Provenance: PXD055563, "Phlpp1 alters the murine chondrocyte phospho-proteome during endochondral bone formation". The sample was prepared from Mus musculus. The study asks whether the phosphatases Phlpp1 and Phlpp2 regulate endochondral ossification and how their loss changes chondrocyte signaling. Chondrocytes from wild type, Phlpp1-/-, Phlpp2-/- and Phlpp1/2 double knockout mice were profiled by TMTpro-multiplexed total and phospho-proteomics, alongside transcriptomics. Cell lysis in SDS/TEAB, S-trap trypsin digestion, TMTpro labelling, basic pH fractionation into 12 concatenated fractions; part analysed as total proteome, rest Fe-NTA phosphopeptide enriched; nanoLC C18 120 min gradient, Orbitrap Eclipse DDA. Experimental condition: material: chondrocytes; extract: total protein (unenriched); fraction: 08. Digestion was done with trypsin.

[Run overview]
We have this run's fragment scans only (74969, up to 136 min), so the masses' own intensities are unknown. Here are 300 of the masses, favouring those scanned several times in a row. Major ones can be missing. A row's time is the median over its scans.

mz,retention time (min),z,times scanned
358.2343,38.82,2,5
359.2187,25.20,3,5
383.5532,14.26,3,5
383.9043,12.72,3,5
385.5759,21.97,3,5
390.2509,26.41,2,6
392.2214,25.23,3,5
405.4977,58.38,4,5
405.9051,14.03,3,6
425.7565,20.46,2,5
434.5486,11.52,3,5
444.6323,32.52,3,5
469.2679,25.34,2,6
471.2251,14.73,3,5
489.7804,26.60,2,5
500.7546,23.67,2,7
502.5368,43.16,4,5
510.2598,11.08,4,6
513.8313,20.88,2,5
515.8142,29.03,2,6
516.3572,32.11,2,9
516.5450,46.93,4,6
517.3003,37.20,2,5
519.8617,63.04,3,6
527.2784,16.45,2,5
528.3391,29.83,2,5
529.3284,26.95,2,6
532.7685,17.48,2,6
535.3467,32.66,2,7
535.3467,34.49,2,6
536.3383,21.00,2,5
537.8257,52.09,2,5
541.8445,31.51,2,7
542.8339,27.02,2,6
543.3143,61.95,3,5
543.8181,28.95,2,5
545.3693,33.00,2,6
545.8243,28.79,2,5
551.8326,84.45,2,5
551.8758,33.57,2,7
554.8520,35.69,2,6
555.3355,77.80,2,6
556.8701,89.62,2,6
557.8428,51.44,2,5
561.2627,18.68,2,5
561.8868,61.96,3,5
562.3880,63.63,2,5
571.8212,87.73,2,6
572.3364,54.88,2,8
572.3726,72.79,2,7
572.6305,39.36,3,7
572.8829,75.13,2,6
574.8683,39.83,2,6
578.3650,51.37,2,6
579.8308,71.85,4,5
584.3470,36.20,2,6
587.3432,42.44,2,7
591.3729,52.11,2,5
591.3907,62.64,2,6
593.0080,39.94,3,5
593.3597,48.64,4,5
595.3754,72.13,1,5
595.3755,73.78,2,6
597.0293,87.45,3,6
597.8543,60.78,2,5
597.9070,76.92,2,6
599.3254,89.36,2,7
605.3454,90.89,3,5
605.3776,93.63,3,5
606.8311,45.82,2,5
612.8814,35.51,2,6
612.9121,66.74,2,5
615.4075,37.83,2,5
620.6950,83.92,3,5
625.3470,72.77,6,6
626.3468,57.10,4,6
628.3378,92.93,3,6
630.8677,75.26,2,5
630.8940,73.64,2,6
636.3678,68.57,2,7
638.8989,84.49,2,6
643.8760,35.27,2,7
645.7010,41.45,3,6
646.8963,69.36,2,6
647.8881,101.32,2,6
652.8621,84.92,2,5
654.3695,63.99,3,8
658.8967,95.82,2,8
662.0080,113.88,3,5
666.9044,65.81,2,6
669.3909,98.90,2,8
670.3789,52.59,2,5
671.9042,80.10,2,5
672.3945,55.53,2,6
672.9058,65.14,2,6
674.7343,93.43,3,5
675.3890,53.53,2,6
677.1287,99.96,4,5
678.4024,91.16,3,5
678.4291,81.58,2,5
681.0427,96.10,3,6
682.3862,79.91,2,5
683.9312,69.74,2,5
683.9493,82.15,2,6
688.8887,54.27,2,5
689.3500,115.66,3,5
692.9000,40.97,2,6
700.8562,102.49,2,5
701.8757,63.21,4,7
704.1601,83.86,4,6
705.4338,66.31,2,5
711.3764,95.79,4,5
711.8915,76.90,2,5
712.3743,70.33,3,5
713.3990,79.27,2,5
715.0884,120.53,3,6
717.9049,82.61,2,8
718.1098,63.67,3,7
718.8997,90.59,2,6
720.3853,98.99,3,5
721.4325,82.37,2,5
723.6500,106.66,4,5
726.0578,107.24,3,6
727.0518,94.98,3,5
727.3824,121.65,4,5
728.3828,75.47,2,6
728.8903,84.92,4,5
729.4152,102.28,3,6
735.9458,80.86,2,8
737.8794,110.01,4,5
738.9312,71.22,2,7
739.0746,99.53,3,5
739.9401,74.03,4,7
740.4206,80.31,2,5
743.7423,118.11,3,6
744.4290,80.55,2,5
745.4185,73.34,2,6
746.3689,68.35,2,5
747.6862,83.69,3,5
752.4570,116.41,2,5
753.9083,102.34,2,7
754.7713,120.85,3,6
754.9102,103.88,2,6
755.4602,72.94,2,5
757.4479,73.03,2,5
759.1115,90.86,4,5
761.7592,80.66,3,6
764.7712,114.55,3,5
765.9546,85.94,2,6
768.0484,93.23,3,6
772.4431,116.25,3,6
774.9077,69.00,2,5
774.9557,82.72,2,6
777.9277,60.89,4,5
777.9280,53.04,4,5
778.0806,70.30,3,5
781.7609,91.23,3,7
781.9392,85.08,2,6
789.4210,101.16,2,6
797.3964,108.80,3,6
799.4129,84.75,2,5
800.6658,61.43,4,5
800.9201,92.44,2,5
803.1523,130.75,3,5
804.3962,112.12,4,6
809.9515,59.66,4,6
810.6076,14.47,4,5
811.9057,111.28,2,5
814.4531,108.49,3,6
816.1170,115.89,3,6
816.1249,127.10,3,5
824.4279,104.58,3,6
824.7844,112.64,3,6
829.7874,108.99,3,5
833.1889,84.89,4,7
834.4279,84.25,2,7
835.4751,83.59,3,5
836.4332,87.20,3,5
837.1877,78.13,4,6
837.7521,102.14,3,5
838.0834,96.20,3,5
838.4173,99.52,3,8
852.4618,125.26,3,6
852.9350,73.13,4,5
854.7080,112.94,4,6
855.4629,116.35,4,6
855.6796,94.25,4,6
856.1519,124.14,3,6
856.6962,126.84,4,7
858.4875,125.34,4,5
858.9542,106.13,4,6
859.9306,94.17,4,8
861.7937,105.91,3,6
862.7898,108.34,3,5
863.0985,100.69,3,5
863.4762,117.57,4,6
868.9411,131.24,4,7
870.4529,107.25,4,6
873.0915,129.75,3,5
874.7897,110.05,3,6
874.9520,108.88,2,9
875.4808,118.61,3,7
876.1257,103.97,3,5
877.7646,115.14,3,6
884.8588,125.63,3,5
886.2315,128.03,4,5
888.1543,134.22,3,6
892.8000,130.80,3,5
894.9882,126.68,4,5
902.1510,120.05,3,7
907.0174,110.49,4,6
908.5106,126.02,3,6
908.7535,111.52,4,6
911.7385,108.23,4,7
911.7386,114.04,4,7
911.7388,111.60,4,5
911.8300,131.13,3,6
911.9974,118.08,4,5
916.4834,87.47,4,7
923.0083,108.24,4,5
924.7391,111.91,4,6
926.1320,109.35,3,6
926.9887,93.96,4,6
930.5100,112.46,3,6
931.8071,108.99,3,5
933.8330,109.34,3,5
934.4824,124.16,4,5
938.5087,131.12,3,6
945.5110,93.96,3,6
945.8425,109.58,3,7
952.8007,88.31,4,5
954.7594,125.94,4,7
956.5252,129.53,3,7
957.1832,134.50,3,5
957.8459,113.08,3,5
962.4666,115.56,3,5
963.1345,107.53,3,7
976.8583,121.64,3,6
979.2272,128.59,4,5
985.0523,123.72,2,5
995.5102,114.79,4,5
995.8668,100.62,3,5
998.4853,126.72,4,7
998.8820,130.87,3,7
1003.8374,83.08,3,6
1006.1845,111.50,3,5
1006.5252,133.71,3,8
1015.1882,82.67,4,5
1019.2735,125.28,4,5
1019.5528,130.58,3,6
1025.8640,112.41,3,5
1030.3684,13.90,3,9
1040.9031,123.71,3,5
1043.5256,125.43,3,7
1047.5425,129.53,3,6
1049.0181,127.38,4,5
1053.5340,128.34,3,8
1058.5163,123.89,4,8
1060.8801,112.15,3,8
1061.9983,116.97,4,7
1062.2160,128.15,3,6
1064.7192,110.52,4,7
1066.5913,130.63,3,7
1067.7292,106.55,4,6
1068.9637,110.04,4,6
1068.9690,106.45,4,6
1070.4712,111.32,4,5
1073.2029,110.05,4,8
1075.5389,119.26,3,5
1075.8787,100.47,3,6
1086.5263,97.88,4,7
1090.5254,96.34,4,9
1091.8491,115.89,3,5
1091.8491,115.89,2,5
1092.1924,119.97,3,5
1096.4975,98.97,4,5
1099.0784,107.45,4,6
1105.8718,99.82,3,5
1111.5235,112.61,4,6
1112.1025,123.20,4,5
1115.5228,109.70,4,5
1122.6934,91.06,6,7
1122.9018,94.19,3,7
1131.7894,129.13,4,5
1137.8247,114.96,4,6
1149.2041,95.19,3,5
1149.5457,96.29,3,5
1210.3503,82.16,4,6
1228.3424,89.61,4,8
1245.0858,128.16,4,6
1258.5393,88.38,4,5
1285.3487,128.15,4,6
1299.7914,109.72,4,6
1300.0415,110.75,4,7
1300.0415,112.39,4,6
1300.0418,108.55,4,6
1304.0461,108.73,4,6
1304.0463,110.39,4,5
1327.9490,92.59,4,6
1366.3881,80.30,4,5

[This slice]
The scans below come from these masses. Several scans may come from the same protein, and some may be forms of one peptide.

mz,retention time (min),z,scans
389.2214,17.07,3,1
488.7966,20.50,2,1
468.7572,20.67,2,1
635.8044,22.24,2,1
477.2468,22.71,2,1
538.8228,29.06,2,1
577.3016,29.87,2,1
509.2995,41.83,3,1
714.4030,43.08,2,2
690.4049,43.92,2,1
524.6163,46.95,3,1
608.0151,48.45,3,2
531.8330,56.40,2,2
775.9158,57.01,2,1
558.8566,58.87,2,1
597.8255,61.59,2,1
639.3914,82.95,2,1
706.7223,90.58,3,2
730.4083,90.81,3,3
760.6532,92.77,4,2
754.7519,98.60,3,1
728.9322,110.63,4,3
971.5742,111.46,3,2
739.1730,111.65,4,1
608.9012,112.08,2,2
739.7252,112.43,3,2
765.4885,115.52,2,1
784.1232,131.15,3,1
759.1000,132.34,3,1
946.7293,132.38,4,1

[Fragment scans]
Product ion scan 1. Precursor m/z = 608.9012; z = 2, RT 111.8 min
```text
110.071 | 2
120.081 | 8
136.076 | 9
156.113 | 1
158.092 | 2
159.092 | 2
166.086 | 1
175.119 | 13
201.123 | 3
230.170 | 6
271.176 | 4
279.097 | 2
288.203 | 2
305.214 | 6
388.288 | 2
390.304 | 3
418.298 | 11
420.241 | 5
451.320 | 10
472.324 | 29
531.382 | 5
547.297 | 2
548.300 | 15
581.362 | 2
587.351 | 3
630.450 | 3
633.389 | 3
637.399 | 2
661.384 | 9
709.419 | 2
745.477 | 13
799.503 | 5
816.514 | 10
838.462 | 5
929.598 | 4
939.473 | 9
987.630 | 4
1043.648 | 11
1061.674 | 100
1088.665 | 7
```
Shortlist:
1. [+304.2071]-LLVDAILR [0.99]
Source protein: Ufm1-specific protease 2 (Ufsp2, Q99K23)
Annotated peaks:
| m/z | ion |
|---|---|
| 158.092 | y1-NH3 |
| 175.119 | y1 |
| 271.176 | y2-NH3 |
| 288.203 | y2 |
| 305.214 | intact tag |
| 390.304 | a1 |
| 418.298 | b1 |
| 472.324 | y4 |
| 531.382 | b2 |
| 587.351 | y5 |
| 630.450 | b3 |
| 745.477 | b4 |
| 799.503 | y7 |
| 816.514 | b5 |
| 929.598 | b6 |

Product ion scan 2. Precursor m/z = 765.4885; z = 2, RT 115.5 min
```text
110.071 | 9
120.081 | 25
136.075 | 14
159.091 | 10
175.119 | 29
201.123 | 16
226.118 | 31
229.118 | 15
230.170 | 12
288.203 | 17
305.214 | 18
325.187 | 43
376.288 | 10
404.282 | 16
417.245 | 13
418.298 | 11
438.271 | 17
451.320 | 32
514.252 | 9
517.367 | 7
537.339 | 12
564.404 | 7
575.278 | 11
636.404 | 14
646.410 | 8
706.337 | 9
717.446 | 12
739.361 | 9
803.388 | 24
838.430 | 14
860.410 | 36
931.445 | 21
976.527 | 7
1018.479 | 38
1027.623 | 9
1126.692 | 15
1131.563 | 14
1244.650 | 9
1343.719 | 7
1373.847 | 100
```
Shortlist:
1. [+304.2071]-VVGLLAGTLGVAR [0.85]
Source protein: 2-(3-amino-3-carboxypropyl)histidine synthase subunit 2 (Dph2, Q9CR25)
Annotated peaks:
| m/z | ion |
|---|---|
| 175.119 | y1 |
| 305.214 | intact tag |
| 376.288 | a1 |
| 404.282 | b1 |
| 1027.623 | y11 |
| 1126.692 | y12 |

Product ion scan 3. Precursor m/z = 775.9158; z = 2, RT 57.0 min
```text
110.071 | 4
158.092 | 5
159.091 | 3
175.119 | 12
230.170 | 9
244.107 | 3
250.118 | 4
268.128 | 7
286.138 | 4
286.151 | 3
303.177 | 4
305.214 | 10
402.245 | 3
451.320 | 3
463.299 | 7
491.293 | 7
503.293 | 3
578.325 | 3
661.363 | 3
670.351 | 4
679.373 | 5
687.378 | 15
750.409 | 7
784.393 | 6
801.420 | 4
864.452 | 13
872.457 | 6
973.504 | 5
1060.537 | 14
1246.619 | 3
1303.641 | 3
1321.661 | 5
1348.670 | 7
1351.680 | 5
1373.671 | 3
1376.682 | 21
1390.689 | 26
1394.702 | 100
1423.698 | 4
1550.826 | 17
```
Shortlist:
1. [+304.2071]-WSTANPSTVAGR [0.99]
Source protein: CLIP-associating protein 2 (Clasp2, Q8BRT1)
Annotated peaks:
| m/z | ion |
|---|---|
| 158.092 | y1-NH3 |
| 159.091 | immonium W |
| 175.119 | y1 |
| 268.128 | int PST-H2O |
| 286.138 | int PST |
| 286.151 | y3-NH3 |
| 303.177 | y3 |
| 305.214 | intact tag |
| 402.245 | y4 |
| 463.299 | a1 |
| 491.293 | b1 |
| 503.293 | y5 |
| 578.325 | b2 |
| 661.363 | b3-H2O |
| 670.351 | y7-NH3 |
| 679.373 | b3 |
| 687.378 | y7 |
| 750.409 | b4 |
| 784.393 | y8-NH3 |
| 801.420 | y8 |
| 864.452 | b5 |
| 872.457 | y9 |
| 973.504 | y10 |
| 1060.537 | y11 |
| 1550.826 | p |

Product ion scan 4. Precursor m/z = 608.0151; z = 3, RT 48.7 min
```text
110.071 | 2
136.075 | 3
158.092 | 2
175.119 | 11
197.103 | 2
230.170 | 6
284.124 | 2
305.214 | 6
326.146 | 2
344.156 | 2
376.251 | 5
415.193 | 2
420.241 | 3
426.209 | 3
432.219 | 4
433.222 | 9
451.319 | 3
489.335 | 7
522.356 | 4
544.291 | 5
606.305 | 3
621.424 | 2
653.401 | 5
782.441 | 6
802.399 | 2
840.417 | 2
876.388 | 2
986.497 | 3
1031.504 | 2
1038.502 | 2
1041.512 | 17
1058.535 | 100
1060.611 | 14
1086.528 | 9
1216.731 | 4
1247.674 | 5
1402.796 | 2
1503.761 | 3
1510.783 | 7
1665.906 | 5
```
Shortlist:
1. [+304.2071]-DAN[+0.9840]GRPDAVVAK[+304.2071] [0.85]
Source protein: Ubiquitin carboxyl-terminal hydrolase 4 (Usp4, P35123)
Annotated peaks:
| m/z | ion |
|---|---|
| 305.214 | intact tag |
| 420.241 | b1 |
| 451.319 | y1 |
| 522.356 | y2 |
| 606.305 | b3 |
| 621.424 | y3 |
| 802.399 | b5-NH3 |
| 1031.504 | b7 |
| 1216.731 | y9 |
| 1402.796 | y11 |

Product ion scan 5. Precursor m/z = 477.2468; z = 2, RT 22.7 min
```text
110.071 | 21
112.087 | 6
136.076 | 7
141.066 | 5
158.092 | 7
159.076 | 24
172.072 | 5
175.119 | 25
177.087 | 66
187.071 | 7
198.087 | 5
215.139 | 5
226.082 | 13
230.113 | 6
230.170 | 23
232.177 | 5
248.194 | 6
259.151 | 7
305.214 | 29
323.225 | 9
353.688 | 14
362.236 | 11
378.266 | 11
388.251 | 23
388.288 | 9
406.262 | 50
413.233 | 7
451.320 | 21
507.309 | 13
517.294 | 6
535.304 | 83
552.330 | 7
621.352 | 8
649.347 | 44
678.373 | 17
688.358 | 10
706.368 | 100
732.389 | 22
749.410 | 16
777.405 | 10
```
Shortlist:
1. [+304.2071]-TENGASA [0.95]
Source protein: Ptms protein (Ptms, Q66JR8)
Annotated peaks:
| m/z | ion |
|---|---|
| 159.076 | y2-H2O |
| 172.072 | int NG |
| 177.087 | y2 |
| 230.113 | y3-H2O |
| 305.214 | intact tag |
| 378.266 | a1 |
| 406.262 | b1 |
| 507.309 | a2 |
| 517.294 | b2-H2O |
| 535.304 | b2 |
| 621.352 | a3 |
| 649.347 | b3 |
| 678.373 | a4 |
| 688.358 | b4-H2O |
| 706.368 | b4 |
| 749.410 | a5 |
| 777.405 | b5 |

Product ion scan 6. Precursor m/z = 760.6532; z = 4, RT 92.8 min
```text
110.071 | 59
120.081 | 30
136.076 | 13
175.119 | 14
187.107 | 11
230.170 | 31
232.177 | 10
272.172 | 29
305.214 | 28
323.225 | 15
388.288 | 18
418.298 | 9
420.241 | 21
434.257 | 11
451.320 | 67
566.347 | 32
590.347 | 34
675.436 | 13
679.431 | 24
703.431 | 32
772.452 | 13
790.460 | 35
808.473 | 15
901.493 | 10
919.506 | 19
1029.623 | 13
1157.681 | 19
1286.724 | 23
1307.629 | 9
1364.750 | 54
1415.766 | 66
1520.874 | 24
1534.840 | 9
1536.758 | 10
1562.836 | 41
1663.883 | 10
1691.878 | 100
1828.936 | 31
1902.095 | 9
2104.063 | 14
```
Shortlist:
1. [+304.2071]-EK[+304.2071]YQEEFEHFQQELDK[+304.2071] [0.99]
Source protein: Protein ERGIC-53 (Lman1, Q9D0F3)
Annotated peaks:
| m/z | ion |
|---|---|
| 110.071 | immonium H |
| 120.081 | immonium F |
| 136.076 | immonium Y |
| 305.214 | intact tag |
| 434.257 | b1 |
| 451.320 | y1 |
| 566.347 | y2 |
| 679.431 | y3 |
| 790.460 | y4-H2O |
| 808.473 | y4 |
| 919.506 | y5-NH3 |
| 1029.623 | b3 |
| 1157.681 | b4 |
| 1286.724 | b5 |
| 1415.766 | b6 |
| 1534.840 | a7 |
| 1562.836 | b7 |
| 1663.883 | a8 |
| 1691.878 | b8 |
| 1828.936 | b9 |
| 2104.063 | b11 |

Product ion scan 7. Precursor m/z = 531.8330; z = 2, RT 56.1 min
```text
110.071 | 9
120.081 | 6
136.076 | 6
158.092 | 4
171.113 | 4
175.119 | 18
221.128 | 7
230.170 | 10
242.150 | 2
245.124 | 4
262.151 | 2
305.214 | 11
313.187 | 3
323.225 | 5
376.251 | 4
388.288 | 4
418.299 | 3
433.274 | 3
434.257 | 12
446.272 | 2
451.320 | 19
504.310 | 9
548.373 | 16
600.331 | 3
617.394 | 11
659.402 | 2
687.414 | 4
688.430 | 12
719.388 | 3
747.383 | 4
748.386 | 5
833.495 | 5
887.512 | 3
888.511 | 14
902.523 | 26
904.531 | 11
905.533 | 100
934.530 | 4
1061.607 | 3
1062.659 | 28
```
Shortlist:
1. [+304.2071]-AGLAAISR [0.98]
Source protein: AN1-type zinc finger protein 2B (Zfand2b, Q91X58)
Annotated peaks:
| m/z | ion |
|---|---|
| 158.092 | y1-NH3 |
| 175.119 | y1 |
| 245.124 | y2-NH3 |
| 262.151 | y2 |
| 305.214 | intact tag |
| 376.251 | b1 |
| 433.274 | b2 |
| 446.272 | y4 |
| 617.394 | b4 |
| 687.414 | y7 |
| 688.430 | b5 |
| 1062.659 | p |

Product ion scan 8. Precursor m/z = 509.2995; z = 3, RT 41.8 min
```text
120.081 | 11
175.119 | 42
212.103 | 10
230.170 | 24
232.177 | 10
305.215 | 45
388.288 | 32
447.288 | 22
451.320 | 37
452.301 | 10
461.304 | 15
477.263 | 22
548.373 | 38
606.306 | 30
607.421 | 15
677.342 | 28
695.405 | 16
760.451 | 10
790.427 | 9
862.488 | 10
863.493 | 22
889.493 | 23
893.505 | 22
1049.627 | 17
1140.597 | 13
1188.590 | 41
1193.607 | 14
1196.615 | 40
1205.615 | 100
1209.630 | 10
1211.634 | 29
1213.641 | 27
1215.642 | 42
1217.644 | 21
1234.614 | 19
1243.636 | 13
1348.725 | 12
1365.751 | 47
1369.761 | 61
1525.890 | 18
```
Shortlist:
1. [+304.2071]-GDEALEK[+304.2071]R [0.99]
Source protein: Phosphoserine aminotransferase (Psat1, Q99K85)
Annotated peaks:
| m/z | ion |
|---|---|
| 175.119 | y1 |
| 305.215 | intact tag |
| 477.263 | b2 |
| 606.306 | b3 |
| 607.421 | y2 |
| 677.342 | b4 |
| 790.427 | b5 |
| 1049.627 | y6 |
| 1525.890 | p |

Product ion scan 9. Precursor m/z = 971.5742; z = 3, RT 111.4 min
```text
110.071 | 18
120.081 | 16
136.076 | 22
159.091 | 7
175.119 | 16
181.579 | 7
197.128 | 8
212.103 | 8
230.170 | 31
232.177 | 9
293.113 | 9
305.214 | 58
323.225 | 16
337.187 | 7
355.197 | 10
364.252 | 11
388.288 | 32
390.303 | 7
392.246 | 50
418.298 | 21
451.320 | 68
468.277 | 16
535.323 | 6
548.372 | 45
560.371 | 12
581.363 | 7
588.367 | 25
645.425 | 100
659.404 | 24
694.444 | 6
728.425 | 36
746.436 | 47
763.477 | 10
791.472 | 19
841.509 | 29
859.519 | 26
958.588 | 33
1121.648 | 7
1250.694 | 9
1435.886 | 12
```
Shortlist:
1. [+304.2071]-SPVASIVYELNPNFK[+304.2071]PPK[+304.2071] [0.99]
Source protein: Asparagine--tRNA ligase, cytoplasmic (Nars1, Q8BP47)
Annotated peaks:
| m/z | ion |
|---|---|
| 120.081 | immonium F |
| 136.076 | immonium Y |
| 197.128 | int PV |
| 212.103 | int NP |
| 293.113 | int YE |
| 305.214 | intact tag |
| 355.197 | int PVAS |
| 364.252 | a1 |
| 392.246 | b1 |
| 451.320 | y1 |
| 548.372 | y2 |
| 560.371 | a3 |
| 588.367 | b3 |
| 645.425 | y3 |
| 659.404 | b4 |
| 728.425 | b5-H2O |
| 746.436 | b5 |
| 791.472 | int PNFK[+304.2071] |
| 841.509 | b6-H2O |
| 859.519 | b6 |
| 958.588 | b7 |
| 1121.648 | b8 |
| 1250.694 | b9 |
| 1435.886 | y7 |

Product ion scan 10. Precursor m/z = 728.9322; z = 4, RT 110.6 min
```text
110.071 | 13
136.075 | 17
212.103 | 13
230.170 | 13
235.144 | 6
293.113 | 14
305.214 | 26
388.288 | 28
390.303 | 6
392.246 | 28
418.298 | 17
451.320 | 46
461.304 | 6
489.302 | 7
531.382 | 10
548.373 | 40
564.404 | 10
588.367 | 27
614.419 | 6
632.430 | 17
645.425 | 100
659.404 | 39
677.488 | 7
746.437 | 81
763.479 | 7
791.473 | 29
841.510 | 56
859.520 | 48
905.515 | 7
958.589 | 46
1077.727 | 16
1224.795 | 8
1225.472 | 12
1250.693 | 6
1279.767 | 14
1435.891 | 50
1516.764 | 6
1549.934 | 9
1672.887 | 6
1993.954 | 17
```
The same neutral mass as scan 9, at another charge. Shared peaks include scan 9's b5, b6, b7, b9, y1, y2, y3 and y7.
Shortlist:
1. [+304.2071]-SPVASIVYELNPNFK[+304.2071]PPK[+304.2071] [0.99]
Source protein: Asparagine--tRNA ligase, cytoplasmic (Nars1, Q8BP47)
Annotated peaks:
| m/z | ion |
|---|---|
| 136.075 | immonium Y |
| 212.103 | int NP |
| 293.113 | int YE |
| 305.214 | intact tag |
| 392.246 | b1 |
| 451.320 | y1 |
| 461.304 | a2 |
| 489.302 | b2 |
| 548.373 | y2 |
| 588.367 | b3 |
| 645.425 | y3 |
| 659.404 | b4 |
| 746.437 | b5 |
| 791.473 | int PNFK[+304.2071] |
| 841.510 | b6-H2O |
| 859.520 | b6 |
| 958.589 | b7 |
| 1077.727 | y4 |
| 1224.795 | y5 |
| 1250.693 | b9 |
| 1435.891 | y7 |
| 1549.934 | y8 |

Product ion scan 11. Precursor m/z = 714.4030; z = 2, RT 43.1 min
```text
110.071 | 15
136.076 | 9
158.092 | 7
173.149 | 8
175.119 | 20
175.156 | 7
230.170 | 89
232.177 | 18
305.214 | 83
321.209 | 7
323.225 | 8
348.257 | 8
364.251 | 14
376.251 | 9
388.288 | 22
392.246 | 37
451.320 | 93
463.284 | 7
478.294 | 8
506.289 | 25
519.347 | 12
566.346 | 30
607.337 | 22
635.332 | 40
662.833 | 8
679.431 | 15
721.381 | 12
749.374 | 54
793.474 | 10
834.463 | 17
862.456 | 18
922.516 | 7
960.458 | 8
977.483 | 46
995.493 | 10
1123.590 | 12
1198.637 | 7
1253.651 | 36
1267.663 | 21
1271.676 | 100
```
Shortlist:
1. [+304.2071]-SNENLDK[+304.2071] [0.99]
Source protein: UAP56-interacting factor (Fyttd1, Q91Z49)
Annotated peaks:
| m/z | ion |
|---|---|
| 305.214 | intact tag |
| 364.251 | a1 |
| 392.246 | b1 |
| 451.320 | y1 |
| 478.294 | a2 |
| 506.289 | b2 |
| 566.346 | y2 |
| 607.337 | a3 |
| 635.332 | b3 |
| 679.431 | y3 |
| 721.381 | a4 |
| 749.374 | b4 |
| 793.474 | y4 |
| 834.463 | a5 |
| 862.456 | b5 |
| 922.516 | y5 |
| 960.458 | b6-NH3 |
| 977.483 | b6 |

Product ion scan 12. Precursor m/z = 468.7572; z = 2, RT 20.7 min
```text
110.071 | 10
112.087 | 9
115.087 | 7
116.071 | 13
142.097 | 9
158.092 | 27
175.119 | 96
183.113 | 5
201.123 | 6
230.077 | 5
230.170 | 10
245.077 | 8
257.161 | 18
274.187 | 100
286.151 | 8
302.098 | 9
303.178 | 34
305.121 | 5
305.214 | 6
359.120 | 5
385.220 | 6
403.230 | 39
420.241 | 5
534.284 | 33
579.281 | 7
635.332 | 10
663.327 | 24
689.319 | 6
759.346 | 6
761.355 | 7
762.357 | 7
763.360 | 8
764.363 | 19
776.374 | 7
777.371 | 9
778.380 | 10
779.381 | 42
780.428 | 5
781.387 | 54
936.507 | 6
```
Shortlist: unassigned

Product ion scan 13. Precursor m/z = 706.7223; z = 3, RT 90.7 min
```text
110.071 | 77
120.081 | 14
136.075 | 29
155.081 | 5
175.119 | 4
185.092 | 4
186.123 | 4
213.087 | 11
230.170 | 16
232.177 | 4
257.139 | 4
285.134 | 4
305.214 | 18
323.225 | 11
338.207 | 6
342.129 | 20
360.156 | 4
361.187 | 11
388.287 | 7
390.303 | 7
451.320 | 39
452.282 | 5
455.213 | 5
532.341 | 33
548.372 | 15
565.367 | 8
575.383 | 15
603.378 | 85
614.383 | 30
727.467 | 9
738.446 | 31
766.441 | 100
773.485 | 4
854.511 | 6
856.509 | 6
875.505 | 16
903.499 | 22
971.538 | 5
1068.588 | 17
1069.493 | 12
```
Shortlist:
1. [+304.2071]-INAYHFPDELYK[+304.2071] [0.99]
Source protein: Ufm1-specific protease 2 (Ufsp2, Q99K23)
Annotated peaks:
| m/z | ion |
|---|---|
| 110.071 | immonium H |
| 120.081 | immonium F |
| 136.075 | immonium Y |
| 185.092 | int PD-CO |
| 213.087 | int PD |
| 257.139 | int HF-CO |
| 285.134 | int HF |
| 305.214 | intact tag |
| 342.129 | int PDE |
| 360.156 | int FPD |
| 390.303 | a1 |
| 451.320 | y1 |
| 455.213 | int PDEL |
| 532.341 | b2 |
| 575.383 | a3 |
| 603.378 | b3 |
| 614.383 | y2 |
| 727.467 | y3 |
| 738.446 | a4 |
| 766.441 | b4 |
| 856.509 | y4 |
| 875.505 | a5 |
| 903.499 | b5 |
| 971.538 | y5 |
| 1068.588 | y6 |

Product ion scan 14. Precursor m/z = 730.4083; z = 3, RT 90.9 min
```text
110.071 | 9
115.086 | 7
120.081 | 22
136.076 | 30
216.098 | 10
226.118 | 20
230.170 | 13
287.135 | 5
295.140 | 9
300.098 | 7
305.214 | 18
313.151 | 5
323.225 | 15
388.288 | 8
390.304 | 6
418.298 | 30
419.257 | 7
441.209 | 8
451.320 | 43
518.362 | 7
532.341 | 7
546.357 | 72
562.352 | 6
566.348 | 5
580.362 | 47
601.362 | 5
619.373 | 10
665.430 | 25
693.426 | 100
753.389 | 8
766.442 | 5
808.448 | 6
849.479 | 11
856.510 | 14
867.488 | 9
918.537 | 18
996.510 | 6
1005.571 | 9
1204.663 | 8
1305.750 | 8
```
Shortlist:
1. [+304.2071]-LQFPQSQAEYIEK[+304.2071] [0.99]
Source protein: Box C/D snoRNA protein 1 (Znhit6, Q3UFB2)
Annotated peaks:
| m/z | ion |
|---|---|
| 120.081 | immonium F |
| 136.076 | immonium Y |
| 216.098 | int QS |
| 226.118 | int PQ |
| 287.135 | int SQA |
| 295.140 | int PQS-H2O |
| 305.214 | intact tag |
| 313.151 | int PQS |
| 390.304 | a1 |
| 418.298 | b1 |
| 441.209 | int PQSQ |
| 451.320 | y1 |
| 518.362 | a2 |
| 546.357 | b2 |
| 562.352 | y2-H2O |
| 580.362 | y2 |
| 665.430 | a3 |
| 693.426 | b3 |
| 856.510 | y4 |
| 918.537 | b5 |
| 1005.571 | b6 |
| 1204.663 | b8 |

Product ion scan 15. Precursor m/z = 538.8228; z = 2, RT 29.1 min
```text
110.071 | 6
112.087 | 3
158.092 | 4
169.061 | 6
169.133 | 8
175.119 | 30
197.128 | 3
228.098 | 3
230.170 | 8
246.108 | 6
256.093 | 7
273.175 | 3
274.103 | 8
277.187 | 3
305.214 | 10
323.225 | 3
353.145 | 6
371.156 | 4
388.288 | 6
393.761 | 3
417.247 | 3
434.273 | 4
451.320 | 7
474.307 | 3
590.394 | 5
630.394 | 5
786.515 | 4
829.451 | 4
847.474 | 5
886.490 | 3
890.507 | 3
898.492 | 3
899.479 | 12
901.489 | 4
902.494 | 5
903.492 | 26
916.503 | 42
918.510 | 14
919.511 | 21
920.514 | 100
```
Shortlist:
1. [+42.0106]-SGSPVK[+304.2071]R [0.99]
Source protein: Transaldolase (Taldo1, Q93092)
Annotated peaks:
| m/z | ion |
|---|---|
| 112.087 | immonium R-NH3 |
| 158.092 | y1-NH3 |
| 169.061 | b2-H2O |
| 175.119 | y1 |
| 246.108 | a3 |
| 256.093 | b3-H2O |
| 274.103 | b3 |
| 305.214 | intact tag |
| 353.145 | b4-H2O |
| 371.156 | b4 |
| 393.761 | y4-NH3^2 |
| 474.307 | y6^2 |
| 590.394 | y2-NH3 |
| 786.515 | y4-NH3 |

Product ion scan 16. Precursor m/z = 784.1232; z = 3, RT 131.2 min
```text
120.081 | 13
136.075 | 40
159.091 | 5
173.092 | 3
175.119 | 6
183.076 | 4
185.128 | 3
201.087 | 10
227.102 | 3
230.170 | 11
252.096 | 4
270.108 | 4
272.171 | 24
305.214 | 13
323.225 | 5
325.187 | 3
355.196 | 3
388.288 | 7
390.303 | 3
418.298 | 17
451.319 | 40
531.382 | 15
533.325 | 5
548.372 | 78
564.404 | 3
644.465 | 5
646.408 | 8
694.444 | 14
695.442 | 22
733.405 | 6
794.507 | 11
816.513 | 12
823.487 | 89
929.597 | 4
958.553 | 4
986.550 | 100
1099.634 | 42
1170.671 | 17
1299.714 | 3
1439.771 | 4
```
Shortlist:
1. [+304.2071]-ILYEYLAEASVVFPK[+304.2071] [0.99]
Source protein: Neurofibromin (Nf1, Q04690)
Annotated peaks:
| m/z | ion |
|---|---|
| 120.081 | immonium F |
| 136.075 | immonium Y |
| 173.092 | int AE-CO |
| 183.076 | int AE-H2O |
| 185.128 | int LA |
| 201.087 | int AE |
| 305.214 | intact tag |
| 390.303 | a1 |
| 418.298 | b1 |
| 451.319 | y1 |
| 531.382 | b2 |
| 548.372 | y2 |
| 694.444 | b3 |
| 695.442 | y3 |
| 794.507 | y4 |
| 823.487 | b4 |
| 958.553 | a5 |
| 986.550 | b5 |
| 1099.634 | b6 |
| 1170.671 | b7 |
| 1299.714 | b8 |
| 1439.771 | b10-H2O |

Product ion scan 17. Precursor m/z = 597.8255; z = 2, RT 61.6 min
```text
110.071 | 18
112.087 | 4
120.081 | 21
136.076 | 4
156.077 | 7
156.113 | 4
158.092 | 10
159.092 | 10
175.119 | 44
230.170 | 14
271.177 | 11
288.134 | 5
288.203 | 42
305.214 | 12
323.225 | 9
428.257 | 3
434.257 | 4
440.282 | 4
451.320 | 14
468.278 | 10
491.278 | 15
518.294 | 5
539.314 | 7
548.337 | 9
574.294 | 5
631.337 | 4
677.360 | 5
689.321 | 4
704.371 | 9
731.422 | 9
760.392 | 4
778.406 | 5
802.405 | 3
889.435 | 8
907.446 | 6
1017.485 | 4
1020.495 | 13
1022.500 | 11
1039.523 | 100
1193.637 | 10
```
Shortlist:
1. [+304.2071]-GEWTELR [0.99]
Source protein: PITH domain-containing protein 1 (Pithd1, Q8BWR2)
Annotated peaks:
| m/z | ion |
|---|---|
| 112.087 | immonium R-NH3 |
| 158.092 | y1-NH3 |
| 159.092 | immonium W |
| 175.119 | y1 |
| 271.177 | y2-NH3 |
| 288.203 | y2 |
| 305.214 | intact tag |
| 491.278 | b2 |
| 518.294 | y4 |
| 677.360 | b3 |
| 704.371 | y5 |
| 760.392 | b4-H2O |
| 778.406 | b4 |
| 889.435 | b5-H2O |
| 907.446 | b5 |

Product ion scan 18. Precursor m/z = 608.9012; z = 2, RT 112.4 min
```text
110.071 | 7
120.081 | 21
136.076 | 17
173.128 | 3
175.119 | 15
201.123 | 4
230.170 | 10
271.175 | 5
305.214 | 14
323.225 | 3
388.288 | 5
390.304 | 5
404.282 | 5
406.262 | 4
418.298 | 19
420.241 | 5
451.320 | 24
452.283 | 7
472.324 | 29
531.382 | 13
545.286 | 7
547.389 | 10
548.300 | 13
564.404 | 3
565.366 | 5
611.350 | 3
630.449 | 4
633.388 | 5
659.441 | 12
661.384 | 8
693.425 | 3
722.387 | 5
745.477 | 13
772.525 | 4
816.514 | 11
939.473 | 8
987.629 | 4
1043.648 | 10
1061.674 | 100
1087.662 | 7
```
Same precursor as scan 1. Shared peaks include scan 1's b1, b2, b3, b4, b5, y1 and y4.
Shortlist:
1. [+304.2071]-LLVDAILR [0.99]
Source protein: Ufm1-specific protease 2 (Ufsp2, Q99K23)
Annotated peaks:
| m/z | ion |
|---|---|
| 175.119 | y1 |
| 271.175 | y2-NH3 |
| 305.214 | intact tag |
| 390.304 | a1 |
| 418.298 | b1 |
| 472.324 | y4 |
| 531.382 | b2 |
| 630.449 | b3 |
| 745.477 | b4 |
| 816.514 | b5 |

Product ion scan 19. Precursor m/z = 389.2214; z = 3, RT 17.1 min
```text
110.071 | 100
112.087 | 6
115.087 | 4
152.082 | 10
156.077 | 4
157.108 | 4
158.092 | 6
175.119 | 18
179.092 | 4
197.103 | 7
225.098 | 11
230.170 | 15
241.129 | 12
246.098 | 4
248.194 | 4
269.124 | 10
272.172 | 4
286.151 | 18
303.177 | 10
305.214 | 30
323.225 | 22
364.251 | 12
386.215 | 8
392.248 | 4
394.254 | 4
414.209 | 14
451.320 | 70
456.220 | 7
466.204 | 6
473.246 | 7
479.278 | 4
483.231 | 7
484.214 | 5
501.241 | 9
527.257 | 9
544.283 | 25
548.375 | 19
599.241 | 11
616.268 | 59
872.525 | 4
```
Shortlist:
1. REQSDVK[+304.2071] [0.99]
Source protein: UAP56-interacting factor (Fyttd1, Q91Z49)
Annotated peaks:
| m/z | ion |
|---|---|
| 112.087 | immonium R-NH3 |
| 269.124 | b2-NH3 |
| 286.151 | b2 |
| 305.214 | intact tag |
| 386.215 | a3 |
| 414.209 | b3 |
| 451.320 | y1 |
| 473.246 | a4 |
| 483.231 | b4-H2O |
| 484.214 | b4-NH3 |
| 501.241 | b4 |
| 599.241 | b5-NH3 |
| 616.268 | b5 |

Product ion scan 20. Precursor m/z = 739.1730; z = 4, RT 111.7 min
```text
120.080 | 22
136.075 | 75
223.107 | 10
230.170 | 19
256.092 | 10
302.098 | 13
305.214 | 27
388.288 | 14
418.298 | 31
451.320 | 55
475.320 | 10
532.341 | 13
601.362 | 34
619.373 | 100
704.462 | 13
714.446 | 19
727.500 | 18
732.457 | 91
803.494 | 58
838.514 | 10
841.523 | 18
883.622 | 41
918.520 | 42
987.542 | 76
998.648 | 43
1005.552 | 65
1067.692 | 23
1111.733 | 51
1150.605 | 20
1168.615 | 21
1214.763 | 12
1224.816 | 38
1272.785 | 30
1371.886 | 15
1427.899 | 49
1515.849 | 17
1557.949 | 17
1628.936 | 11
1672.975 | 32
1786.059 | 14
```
Shortlist:
1. [+304.2071]-LGGSLADSYLDEGFLLDK[+304.2071]K[+304.2071] [0.99]
Source protein: T-complex protein 1 subunit beta (Cct2, P80314)
Annotated peaks:
| m/z | ion |
|---|---|
| 120.080 | immonium F |
| 136.075 | immonium Y |
| 302.098 | int DEG |
| 305.214 | intact tag |
| 418.298 | b1 |
| 451.320 | y1 |
| 475.320 | b2 |
| 532.341 | b3 |
| 601.362 | b4-H2O |
| 619.373 | b4 |
| 704.462 | a5 |
| 714.446 | b5-H2O |
| 732.457 | b5 |
| 803.494 | b6 |
| 883.622 | y2 |
| 918.520 | b7 |
| 987.542 | b8-H2O |
| 998.648 | y3 |
| 1005.552 | b8 |
| 1111.733 | y4 |
| 1150.605 | b9-H2O |
| 1168.615 | b9 |
| 1224.816 | y5 |
| 1371.886 | y6 |
| 1557.949 | y8 |
| 1672.975 | y9 |
| 1786.059 | y10 |

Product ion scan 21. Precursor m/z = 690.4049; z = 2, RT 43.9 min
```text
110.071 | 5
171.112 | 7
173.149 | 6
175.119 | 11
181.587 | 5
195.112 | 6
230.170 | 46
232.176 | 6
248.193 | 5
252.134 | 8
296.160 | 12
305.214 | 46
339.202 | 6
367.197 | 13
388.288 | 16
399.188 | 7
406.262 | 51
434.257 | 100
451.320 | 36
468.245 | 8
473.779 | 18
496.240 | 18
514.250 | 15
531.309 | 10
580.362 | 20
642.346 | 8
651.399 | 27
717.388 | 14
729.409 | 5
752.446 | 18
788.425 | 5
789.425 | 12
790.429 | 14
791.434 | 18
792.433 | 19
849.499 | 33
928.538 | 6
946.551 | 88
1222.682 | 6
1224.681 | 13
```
Shortlist:
1. [+304.2071]-EPPTAEK[+304.2071] [0.99]
Source protein: Protein ERGIC-53 (Lman1, Q9D0F3)
Annotated peaks:
| m/z | ion |
|---|---|
| 195.112 | int PP |
| 296.160 | int PPT |
| 305.214 | intact tag |
| 367.197 | int PPTA |
| 399.188 | int PTAE |
| 406.262 | a1 |
| 434.257 | b1 |
| 451.320 | y1 |
| 473.779 | y6^2 |
| 496.240 | int PPTAE |
| 531.309 | b2 |
| 580.362 | y2 |
| 651.399 | y3 |
| 729.409 | b4 |
| 752.446 | y4 |
| 849.499 | y5 |
| 928.538 | y6-H2O |
| 946.551 | y6 |

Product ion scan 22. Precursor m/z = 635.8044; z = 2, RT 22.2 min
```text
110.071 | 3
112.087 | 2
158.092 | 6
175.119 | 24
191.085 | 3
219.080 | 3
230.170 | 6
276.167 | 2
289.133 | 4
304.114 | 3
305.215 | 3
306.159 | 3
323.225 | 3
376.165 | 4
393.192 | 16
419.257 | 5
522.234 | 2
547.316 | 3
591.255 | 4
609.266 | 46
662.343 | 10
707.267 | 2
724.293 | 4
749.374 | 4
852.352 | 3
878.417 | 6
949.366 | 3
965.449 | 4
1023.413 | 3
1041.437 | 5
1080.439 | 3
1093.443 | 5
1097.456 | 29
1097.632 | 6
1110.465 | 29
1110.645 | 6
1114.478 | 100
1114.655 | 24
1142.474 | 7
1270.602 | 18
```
Shortlist:
1. [+304.2071]-NQDSESMR [0.99]
Source protein: Pre-mRNA cleavage complex 2 protein Pcf11 (Pcf11, G3X9Z4)
Annotated peaks:
| m/z | ion |
|---|---|
| 112.087 | immonium R-NH3 |
| 158.092 | y1-NH3 |
| 175.119 | y1 |
| 289.133 | y2-NH3 |
| 304.114 | int SES |
| 305.215 | intact tag |
| 306.159 | y2 |
| 376.165 | y3-NH3 |
| 393.192 | y3 |
| 419.257 | b1 |
| 522.234 | y4 |
| 547.316 | b2 |
| 591.255 | y5-H2O |
| 609.266 | y5 |
| 662.343 | b3 |
| 707.267 | y6-NH3 |
| 724.293 | y6 |
| 749.374 | b4 |
| 852.352 | y7 |
| 878.417 | b5 |
| 965.449 | b6 |
| 1270.602 | p |

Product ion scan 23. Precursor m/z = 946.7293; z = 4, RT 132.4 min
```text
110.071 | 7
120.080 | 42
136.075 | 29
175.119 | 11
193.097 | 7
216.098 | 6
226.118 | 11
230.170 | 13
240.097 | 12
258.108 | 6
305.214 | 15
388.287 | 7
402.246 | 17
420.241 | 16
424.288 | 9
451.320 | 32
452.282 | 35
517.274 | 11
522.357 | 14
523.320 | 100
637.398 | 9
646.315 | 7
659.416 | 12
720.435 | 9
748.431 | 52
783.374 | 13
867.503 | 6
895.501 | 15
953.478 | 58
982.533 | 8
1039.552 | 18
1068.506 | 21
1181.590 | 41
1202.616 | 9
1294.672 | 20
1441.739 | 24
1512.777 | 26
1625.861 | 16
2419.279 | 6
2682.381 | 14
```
Shortlist:
1. [+304.2071]-FAPQFSGYQQQDSQELLAFILDGLHEDLNR [0.99]
Source protein: Ubiquitin carboxyl-terminal hydrolase 4 (Usp4, P35123)
Annotated peaks:
| m/z | ion |
|---|---|
| 110.071 | immonium H |
| 120.080 | immonium F |
| 136.075 | immonium Y |
| 175.119 | y1 |
| 216.098 | int SQ |
| 226.118 | int PQ |
| 240.097 | int QE-H2O |
| 258.108 | int QE |
| 305.214 | intact tag |
| 402.246 | y3 |
| 424.288 | a1 |
| 452.282 | b1 |
| 517.274 | y4 |
| 523.320 | b2 |
| 646.315 | y5 |
| 720.435 | a4 |
| 748.431 | b4 |
| 783.374 | y6 |
| 867.503 | a5 |
| 895.501 | b5 |
| 953.478 | y8 |
| 982.533 | b6 |
| 1039.552 | b7 |
| 1068.506 | y9 |
| 1181.590 | y10 |
| 1202.616 | b8 |
| 1294.672 | y11 |
| 1441.739 | y12 |
| 1512.777 | y13 |
| 1625.861 | y14 |

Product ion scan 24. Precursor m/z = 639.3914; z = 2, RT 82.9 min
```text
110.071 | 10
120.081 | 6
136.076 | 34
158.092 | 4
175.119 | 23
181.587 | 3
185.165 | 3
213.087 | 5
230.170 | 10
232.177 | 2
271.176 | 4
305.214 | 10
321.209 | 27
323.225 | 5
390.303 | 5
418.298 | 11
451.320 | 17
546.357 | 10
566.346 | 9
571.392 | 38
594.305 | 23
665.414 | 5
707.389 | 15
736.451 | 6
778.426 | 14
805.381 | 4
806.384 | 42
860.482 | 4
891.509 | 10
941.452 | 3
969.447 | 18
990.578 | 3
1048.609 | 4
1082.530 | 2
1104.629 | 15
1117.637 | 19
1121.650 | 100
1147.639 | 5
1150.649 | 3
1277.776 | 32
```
Shortlist:
1. [+304.2071]-LSSDALVLR [0.99]
Source protein: Ufm1-specific protease 2 (Ufsp2, Q99K23)
Annotated peaks:
| m/z | ion |
|---|---|
| 158.092 | y1-NH3 |
| 175.119 | y1 |
| 271.176 | y2-NH3 |
| 305.214 | intact tag |
| 390.303 | a1 |
| 418.298 | b1 |
| 571.392 | y5 |
| 707.389 | b4 |
| 778.426 | b5 |
| 860.482 | y8 |
| 891.509 | b6 |
| 990.578 | b7 |
| 1277.776 | p |
Probably mixed in: [+304.2071]-SSDPDYLVAVDK[+304.2071], charge 3, m/z 639.69; its peaks: y1 451.320, y2 566.346, b3 594.305, y3 665.414, y4 736.451, b5 806.384, b6 969.447, b7 1082.530

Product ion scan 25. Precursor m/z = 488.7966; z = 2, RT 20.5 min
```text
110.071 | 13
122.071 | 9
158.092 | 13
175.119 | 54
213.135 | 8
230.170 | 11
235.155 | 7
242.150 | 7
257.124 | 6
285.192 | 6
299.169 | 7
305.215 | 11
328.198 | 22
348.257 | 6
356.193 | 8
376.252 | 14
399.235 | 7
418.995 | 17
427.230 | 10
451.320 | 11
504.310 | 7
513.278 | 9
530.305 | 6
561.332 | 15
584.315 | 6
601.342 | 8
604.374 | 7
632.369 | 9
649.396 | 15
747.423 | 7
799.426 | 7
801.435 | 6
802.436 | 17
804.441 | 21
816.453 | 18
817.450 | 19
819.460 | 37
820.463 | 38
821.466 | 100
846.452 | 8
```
Shortlist:
1. [+304.2071]-AAGQAVR [0.99]
Source protein: CLIP-associating protein 2 (Clasp2, Q8BRT1) (or a close relative)
Annotated peaks:
| m/z | ion |
|---|---|
| 158.092 | y1-NH3 |
| 175.119 | y1 |
| 257.124 | int AGQ |
| 299.169 | int QAV |
| 305.215 | intact tag |
| 328.198 | y3-NH3 |
| 348.257 | a1 |
| 356.193 | int GQAV |
| 376.252 | b1 |
| 504.310 | b3 |
| 513.278 | y5-NH3 |
| 530.305 | y5 |
| 584.315 | y6-NH3 |
| 601.342 | y6 |
| 604.374 | a4 |
| 632.369 | b4 |

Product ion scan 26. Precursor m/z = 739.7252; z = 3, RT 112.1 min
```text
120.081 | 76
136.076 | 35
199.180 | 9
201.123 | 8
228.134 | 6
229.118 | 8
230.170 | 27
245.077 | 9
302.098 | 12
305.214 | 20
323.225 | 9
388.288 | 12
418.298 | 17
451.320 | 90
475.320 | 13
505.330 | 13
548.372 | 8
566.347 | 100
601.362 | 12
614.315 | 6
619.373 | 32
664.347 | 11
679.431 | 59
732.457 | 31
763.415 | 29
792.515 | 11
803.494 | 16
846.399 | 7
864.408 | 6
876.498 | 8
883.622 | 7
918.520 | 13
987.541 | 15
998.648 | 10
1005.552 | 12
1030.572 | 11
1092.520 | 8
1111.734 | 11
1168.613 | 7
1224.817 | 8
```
Shortlist:
1. LGGSLADSYLDEGFLLDK[+304.2071] [0.90]
Source protein: T-complex protein 1 subunit beta (Cct2, P80314)
Annotated peaks:
| m/z | ion |
|---|---|
| 120.081 | immonium F |
| 136.076 | immonium Y |
| 201.123 | int SL |
| 228.134 | b3 |
| 229.118 | int LD |
| 245.077 | int DE |
| 302.098 | int DEG |
| 305.214 | intact tag |
| 451.320 | y1 |
| 566.347 | y2 |
| 614.315 | b7 |
| 679.431 | y3 |
| 792.515 | y4 |
| 846.399 | b9-H2O |
| 864.408 | b9 |
| 1092.520 | b11 |

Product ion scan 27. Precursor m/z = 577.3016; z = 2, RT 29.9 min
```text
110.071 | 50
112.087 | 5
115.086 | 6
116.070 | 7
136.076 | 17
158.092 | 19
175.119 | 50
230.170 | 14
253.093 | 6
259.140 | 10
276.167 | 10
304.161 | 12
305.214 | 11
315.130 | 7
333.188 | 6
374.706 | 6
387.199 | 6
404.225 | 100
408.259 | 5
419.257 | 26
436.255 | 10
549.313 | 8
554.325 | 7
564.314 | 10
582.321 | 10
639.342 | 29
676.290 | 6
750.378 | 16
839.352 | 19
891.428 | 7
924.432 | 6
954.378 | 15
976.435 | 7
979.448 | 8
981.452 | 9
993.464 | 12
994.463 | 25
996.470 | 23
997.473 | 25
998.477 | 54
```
Shortlist:
1. [+304.2071]-MQADAGTR [0.99]
Source protein: HIRA-interacting protein 3 (Hirip3, Q8BLH7)
Annotated peaks:
| m/z | ion |
|---|---|
| 112.087 | immonium R-NH3 |
| 158.092 | y1-NH3 |
| 175.119 | y1 |
| 259.140 | y2-NH3 |
| 276.167 | y2 |
| 305.214 | intact tag |
| 315.130 | int QAD |
| 333.188 | y3 |
| 387.199 | y4-NH3 |
| 404.225 | y4 |
| 408.259 | a1 |
| 436.255 | b1 |
| 564.314 | b2 |
| 750.378 | b4 |

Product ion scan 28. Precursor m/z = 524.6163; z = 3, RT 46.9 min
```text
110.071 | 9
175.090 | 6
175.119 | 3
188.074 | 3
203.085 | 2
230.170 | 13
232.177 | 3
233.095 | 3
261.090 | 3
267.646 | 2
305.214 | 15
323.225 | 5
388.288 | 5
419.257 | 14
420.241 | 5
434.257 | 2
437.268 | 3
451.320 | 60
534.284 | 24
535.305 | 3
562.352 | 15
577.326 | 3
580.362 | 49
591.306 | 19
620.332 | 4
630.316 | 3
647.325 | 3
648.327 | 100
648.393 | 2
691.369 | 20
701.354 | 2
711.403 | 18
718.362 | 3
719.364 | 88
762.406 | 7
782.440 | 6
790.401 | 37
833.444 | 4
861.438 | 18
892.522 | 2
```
Shortlist:
1. [+304.2071]-NN[+0.9840]GGAAAMEK[+304.2071] [0.80]
2. [+304.2071]-N[+0.9840]NGGAAAMEK[+304.2071] [0.20]
Source protein: Phosphoserine aminotransferase (Psat1, Q99K85)
Annotated peaks (best match):
| m/z | ion |
|---|---|
| 175.090 | int AM-CO |
| 203.085 | int AM |
| 233.095 | int ME-CO |
| 261.090 | int ME |
| 305.214 | intact tag |
| 419.257 | b1 |
| 451.320 | y1 |
| 534.284 | b2 |
| 562.352 | y2-H2O |
| 580.362 | y2 |
| 591.306 | b3 |
| 620.332 | a4 |
| 630.316 | b4-H2O |
| 648.327 | b4 |
| 691.369 | a5 |
| 701.354 | b5-H2O |
| 711.403 | y3 |
| 719.364 | b5 |
| 762.406 | a6 |
| 782.440 | y4 |
| 790.401 | b6 |
| 833.444 | a7 |
| 861.438 | b7 |

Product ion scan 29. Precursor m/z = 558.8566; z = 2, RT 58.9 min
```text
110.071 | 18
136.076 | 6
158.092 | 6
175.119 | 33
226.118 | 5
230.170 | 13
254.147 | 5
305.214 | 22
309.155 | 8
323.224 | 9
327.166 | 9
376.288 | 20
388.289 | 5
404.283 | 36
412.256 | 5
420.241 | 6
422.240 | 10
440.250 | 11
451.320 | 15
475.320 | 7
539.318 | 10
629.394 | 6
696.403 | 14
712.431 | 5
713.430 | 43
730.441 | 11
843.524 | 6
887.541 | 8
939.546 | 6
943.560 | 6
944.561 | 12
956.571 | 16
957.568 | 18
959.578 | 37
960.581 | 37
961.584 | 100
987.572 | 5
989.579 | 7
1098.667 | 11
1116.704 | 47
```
Shortlist:
1. [+304.2071]-VPAGTLVR [0.99]
Source protein: Prostaglandin F2 receptor negative regulator (Ptgfrn, Q9WV91)
Annotated peaks:
| m/z | ion |
|---|---|
| 158.092 | y1-NH3 |
| 175.119 | y1 |
| 226.118 | int PAG |
| 305.214 | intact tag |
| 327.166 | int PAGT |
| 376.288 | a1 |
| 404.283 | b1 |
| 440.250 | int PAGTL |
| 539.318 | int PAGTLV |
| 629.394 | b4 |
| 696.403 | y7-NH3 |
| 712.431 | b5-H2O |
| 713.430 | y7 |
| 730.441 | b5 |
| 843.524 | b6 |
| 1116.704 | p |

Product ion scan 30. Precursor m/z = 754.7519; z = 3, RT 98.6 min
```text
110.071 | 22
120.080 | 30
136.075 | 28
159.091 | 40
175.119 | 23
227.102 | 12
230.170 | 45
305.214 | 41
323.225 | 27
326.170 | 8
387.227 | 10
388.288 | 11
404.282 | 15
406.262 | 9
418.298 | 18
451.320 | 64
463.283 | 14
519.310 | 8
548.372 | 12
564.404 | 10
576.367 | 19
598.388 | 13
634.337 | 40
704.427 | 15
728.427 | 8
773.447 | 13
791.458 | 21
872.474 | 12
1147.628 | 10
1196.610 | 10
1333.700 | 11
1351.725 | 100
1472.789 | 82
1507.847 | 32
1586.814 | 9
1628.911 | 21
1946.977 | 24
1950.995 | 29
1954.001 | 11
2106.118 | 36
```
Shortlist:
1. [+304.2071]-VDDVRPEVTWYFK[+304.2071] [0.99]
Source protein: Prostaglandin F2 receptor negative regulator (Ptgfrn, Q9WV91)
Annotated peaks:
| m/z | ion |
|---|---|
| 120.080 | immonium F |
| 136.075 | immonium Y |
| 159.091 | immonium W |
| 305.214 | intact tag |
| 326.170 | int PEV |
| 404.282 | b1 |
| 451.320 | y1 |
| 519.310 | b2 |
| 598.388 | y2 |
| 634.337 | b3 |
| 872.474 | y11^2 |
| 1628.911 | y10 |

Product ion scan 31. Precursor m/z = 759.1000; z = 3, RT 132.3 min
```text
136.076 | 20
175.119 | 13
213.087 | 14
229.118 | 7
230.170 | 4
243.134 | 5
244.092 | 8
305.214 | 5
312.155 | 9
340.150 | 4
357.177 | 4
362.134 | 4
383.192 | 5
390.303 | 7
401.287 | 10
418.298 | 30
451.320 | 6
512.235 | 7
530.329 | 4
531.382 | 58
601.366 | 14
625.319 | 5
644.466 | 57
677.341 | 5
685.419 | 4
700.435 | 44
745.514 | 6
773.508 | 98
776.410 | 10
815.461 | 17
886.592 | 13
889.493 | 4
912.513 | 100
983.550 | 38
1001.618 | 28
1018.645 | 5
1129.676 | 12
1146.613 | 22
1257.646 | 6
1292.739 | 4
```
Shortlist:
1. [+304.2071]-LLLELDQYAPDVAELIR [0.99]
Source protein: GPI-anchor transamidase component PIGU (Pigu, Q8K358)
Annotated peaks:
| m/z | ion |
|---|---|
| 136.076 | immonium Y |
| 175.119 | y1 |
| 213.087 | int PD |
| 229.118 | int LD |
| 243.134 | int LE |
| 244.092 | int DQ |
| 305.214 | intact tag |
| 312.155 | int PDV |
| 357.177 | int LDQ |
| 383.192 | int APDV |
| 390.303 | a1 |
| 401.287 | y3 |
| 418.298 | b1 |
| 512.235 | int PDVAE |
| 530.329 | y4 |
| 531.382 | b2 |
| 601.366 | y5 |
| 625.319 | int PDVAEL |
| 644.466 | b3 |
| 700.435 | y6 |
| 745.514 | a4 |
| 773.508 | b4 |
| 815.461 | y7 |
| 886.592 | b5 |
| 912.513 | y8 |
| 983.550 | y9 |
| 1001.618 | b6 |
| 1129.676 | b7 |
| 1146.613 | y10 |
| 1257.646 | y11-NH3 |
| 1292.739 | b8 |
Probably mixed in: [+304.2071]-EDQVIQLMNTIFSK[+304.2071], charge 3, m/z 758.76; its peaks: y1 451.320, b3 677.341, y3 685.419, b4 776.410, b5 889.493

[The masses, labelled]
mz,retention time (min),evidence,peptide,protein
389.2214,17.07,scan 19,REQSDVK[+304.2071],Fyttd1
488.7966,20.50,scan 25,[+304.2071]-AAGQAVR,Clasp2 (or a close relative)
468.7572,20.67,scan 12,not assigned,-
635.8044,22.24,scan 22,[+304.2071]-NQDSESMR,Pcf11
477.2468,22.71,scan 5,[+304.2071]-TENGASA,Ptms
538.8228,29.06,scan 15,[+42.0106]-SGSPVK[+304.2071]R,Taldo1
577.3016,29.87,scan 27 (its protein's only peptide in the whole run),[+304.2071]-MQADAGTR,Hirip3 (rests on one peptide)
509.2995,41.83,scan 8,[+304.2071]-GDEALEK[+304.2071]R,Psat1
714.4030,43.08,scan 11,[+304.2071]-SNENLDK[+304.2071],Fyttd1
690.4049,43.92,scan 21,[+304.2071]-EPPTAEK[+304.2071],Lman1
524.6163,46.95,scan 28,[+304.2071]-NN[+0.9840]GGAAAMEK[+304.2071] (site uncertain),Psat1
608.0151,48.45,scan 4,[+304.2071]-DAN[+0.9840]GRPDAVVAK[+304.2071],Usp4
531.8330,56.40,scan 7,[+304.2071]-AGLAAISR,Zfand2b
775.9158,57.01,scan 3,[+304.2071]-WSTANPSTVAGR,Clasp2
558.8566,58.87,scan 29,[+304.2071]-VPAGTLVR,Ptgfrn
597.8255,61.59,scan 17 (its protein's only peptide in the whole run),[+304.2071]-GEWTELR,Pithd1 (rests on one peptide)
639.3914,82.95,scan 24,[+304.2071]-LSSDALVLR,Ufsp2
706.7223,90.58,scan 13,[+304.2071]-INAYHFPDELYK[+304.2071],Ufsp2
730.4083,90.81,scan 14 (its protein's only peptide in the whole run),[+304.2071]-LQFPQSQAEYIEK[+304.2071],Znhit6 (rests on one peptide)
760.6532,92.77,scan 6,[+304.2071]-EK[+304.2071]YQEEFEHFQQELDK[+304.2071],Lman1
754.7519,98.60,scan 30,[+304.2071]-VDDVRPEVTWYFK[+304.2071],Ptgfrn
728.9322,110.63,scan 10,[+304.2071]-SPVASIVYELNPNFK[+304.2071]PPK[+304.2071],Nars1
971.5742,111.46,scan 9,[+304.2071]-SPVASIVYELNPNFK[+304.2071]PPK[+304.2071],Nars1
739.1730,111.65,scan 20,[+304.2071]-LGGSLADSYLDEGFLLDK[+304.2071]K[+304.2071],Cct2
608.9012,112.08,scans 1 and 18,[+304.2071]-LLVDAILR,Ufsp2
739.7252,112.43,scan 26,LGGSLADSYLDEGFLLDK[+304.2071],Cct2
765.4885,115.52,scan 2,[+304.2071]-VVGLLAGTLGVAR,Dph2
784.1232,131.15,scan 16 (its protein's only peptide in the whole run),[+304.2071]-ILYEYLAEASVVFPK[+304.2071],Nf1 (rests on one peptide)
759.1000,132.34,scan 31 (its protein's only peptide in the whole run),[+304.2071]-LLLELDQYAPDVAELIR,Pigu (rests on one peptide)
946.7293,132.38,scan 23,[+304.2071]-FAPQFSGYQQQDSQELLAFILDGLHEDLNR,Usp4

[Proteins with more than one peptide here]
- Scans 1, 13, 18 and 24: 3 peptides of Ufm1-specific protease 2 (Ufsp2, Q99K23). These scans cover residues 40-48, 160-167 and 238-249 of its 461 residues.
- Scans 3 and 25: 2 peptides of CLIP-associating protein 2 (Clasp2, Q8BRT1). These scans cover residues 345-356 and 391-397 of its 1286 residues. 1 of the peptides could also come from a close relative.
- Scans 4 and 23: 2 peptides of Ubiquitin carboxyl-terminal hydrolase 4 (Usp4, P35123). These scans cover residues 382-411 and 422-433 of its 962 residues.
- Scans 6 and 21: 2 peptides of Protein ERGIC-53 (Lman1, Q9D0F3). These scans cover residues 281-287 and 295-310 of its 517 residues.
- Scans 8 and 28: 2 peptides of Phosphoserine aminotransferase (Psat1, Q99K85). These scans cover residues 260-269 and 312-319 of its 370 residues.
- Scans 11 and 19: 2 peptides of UAP56-interacting factor (Fyttd1, Q91Z49). These scans cover residues 23-29 and 261-267 of its 317 residues.
- Scans 20 and 26: 2 peptides of T-complex protein 1 subunit beta (Cct2, P80314). These scans cover residues 205-223 of its 535 residues.
- Scans 29 and 30: 2 peptides of Prostaglandin F2 receptor negative regulator (Ptgfrn, Q9WV91). These scans cover residues 26-33 and 306-318 of its 879 residues.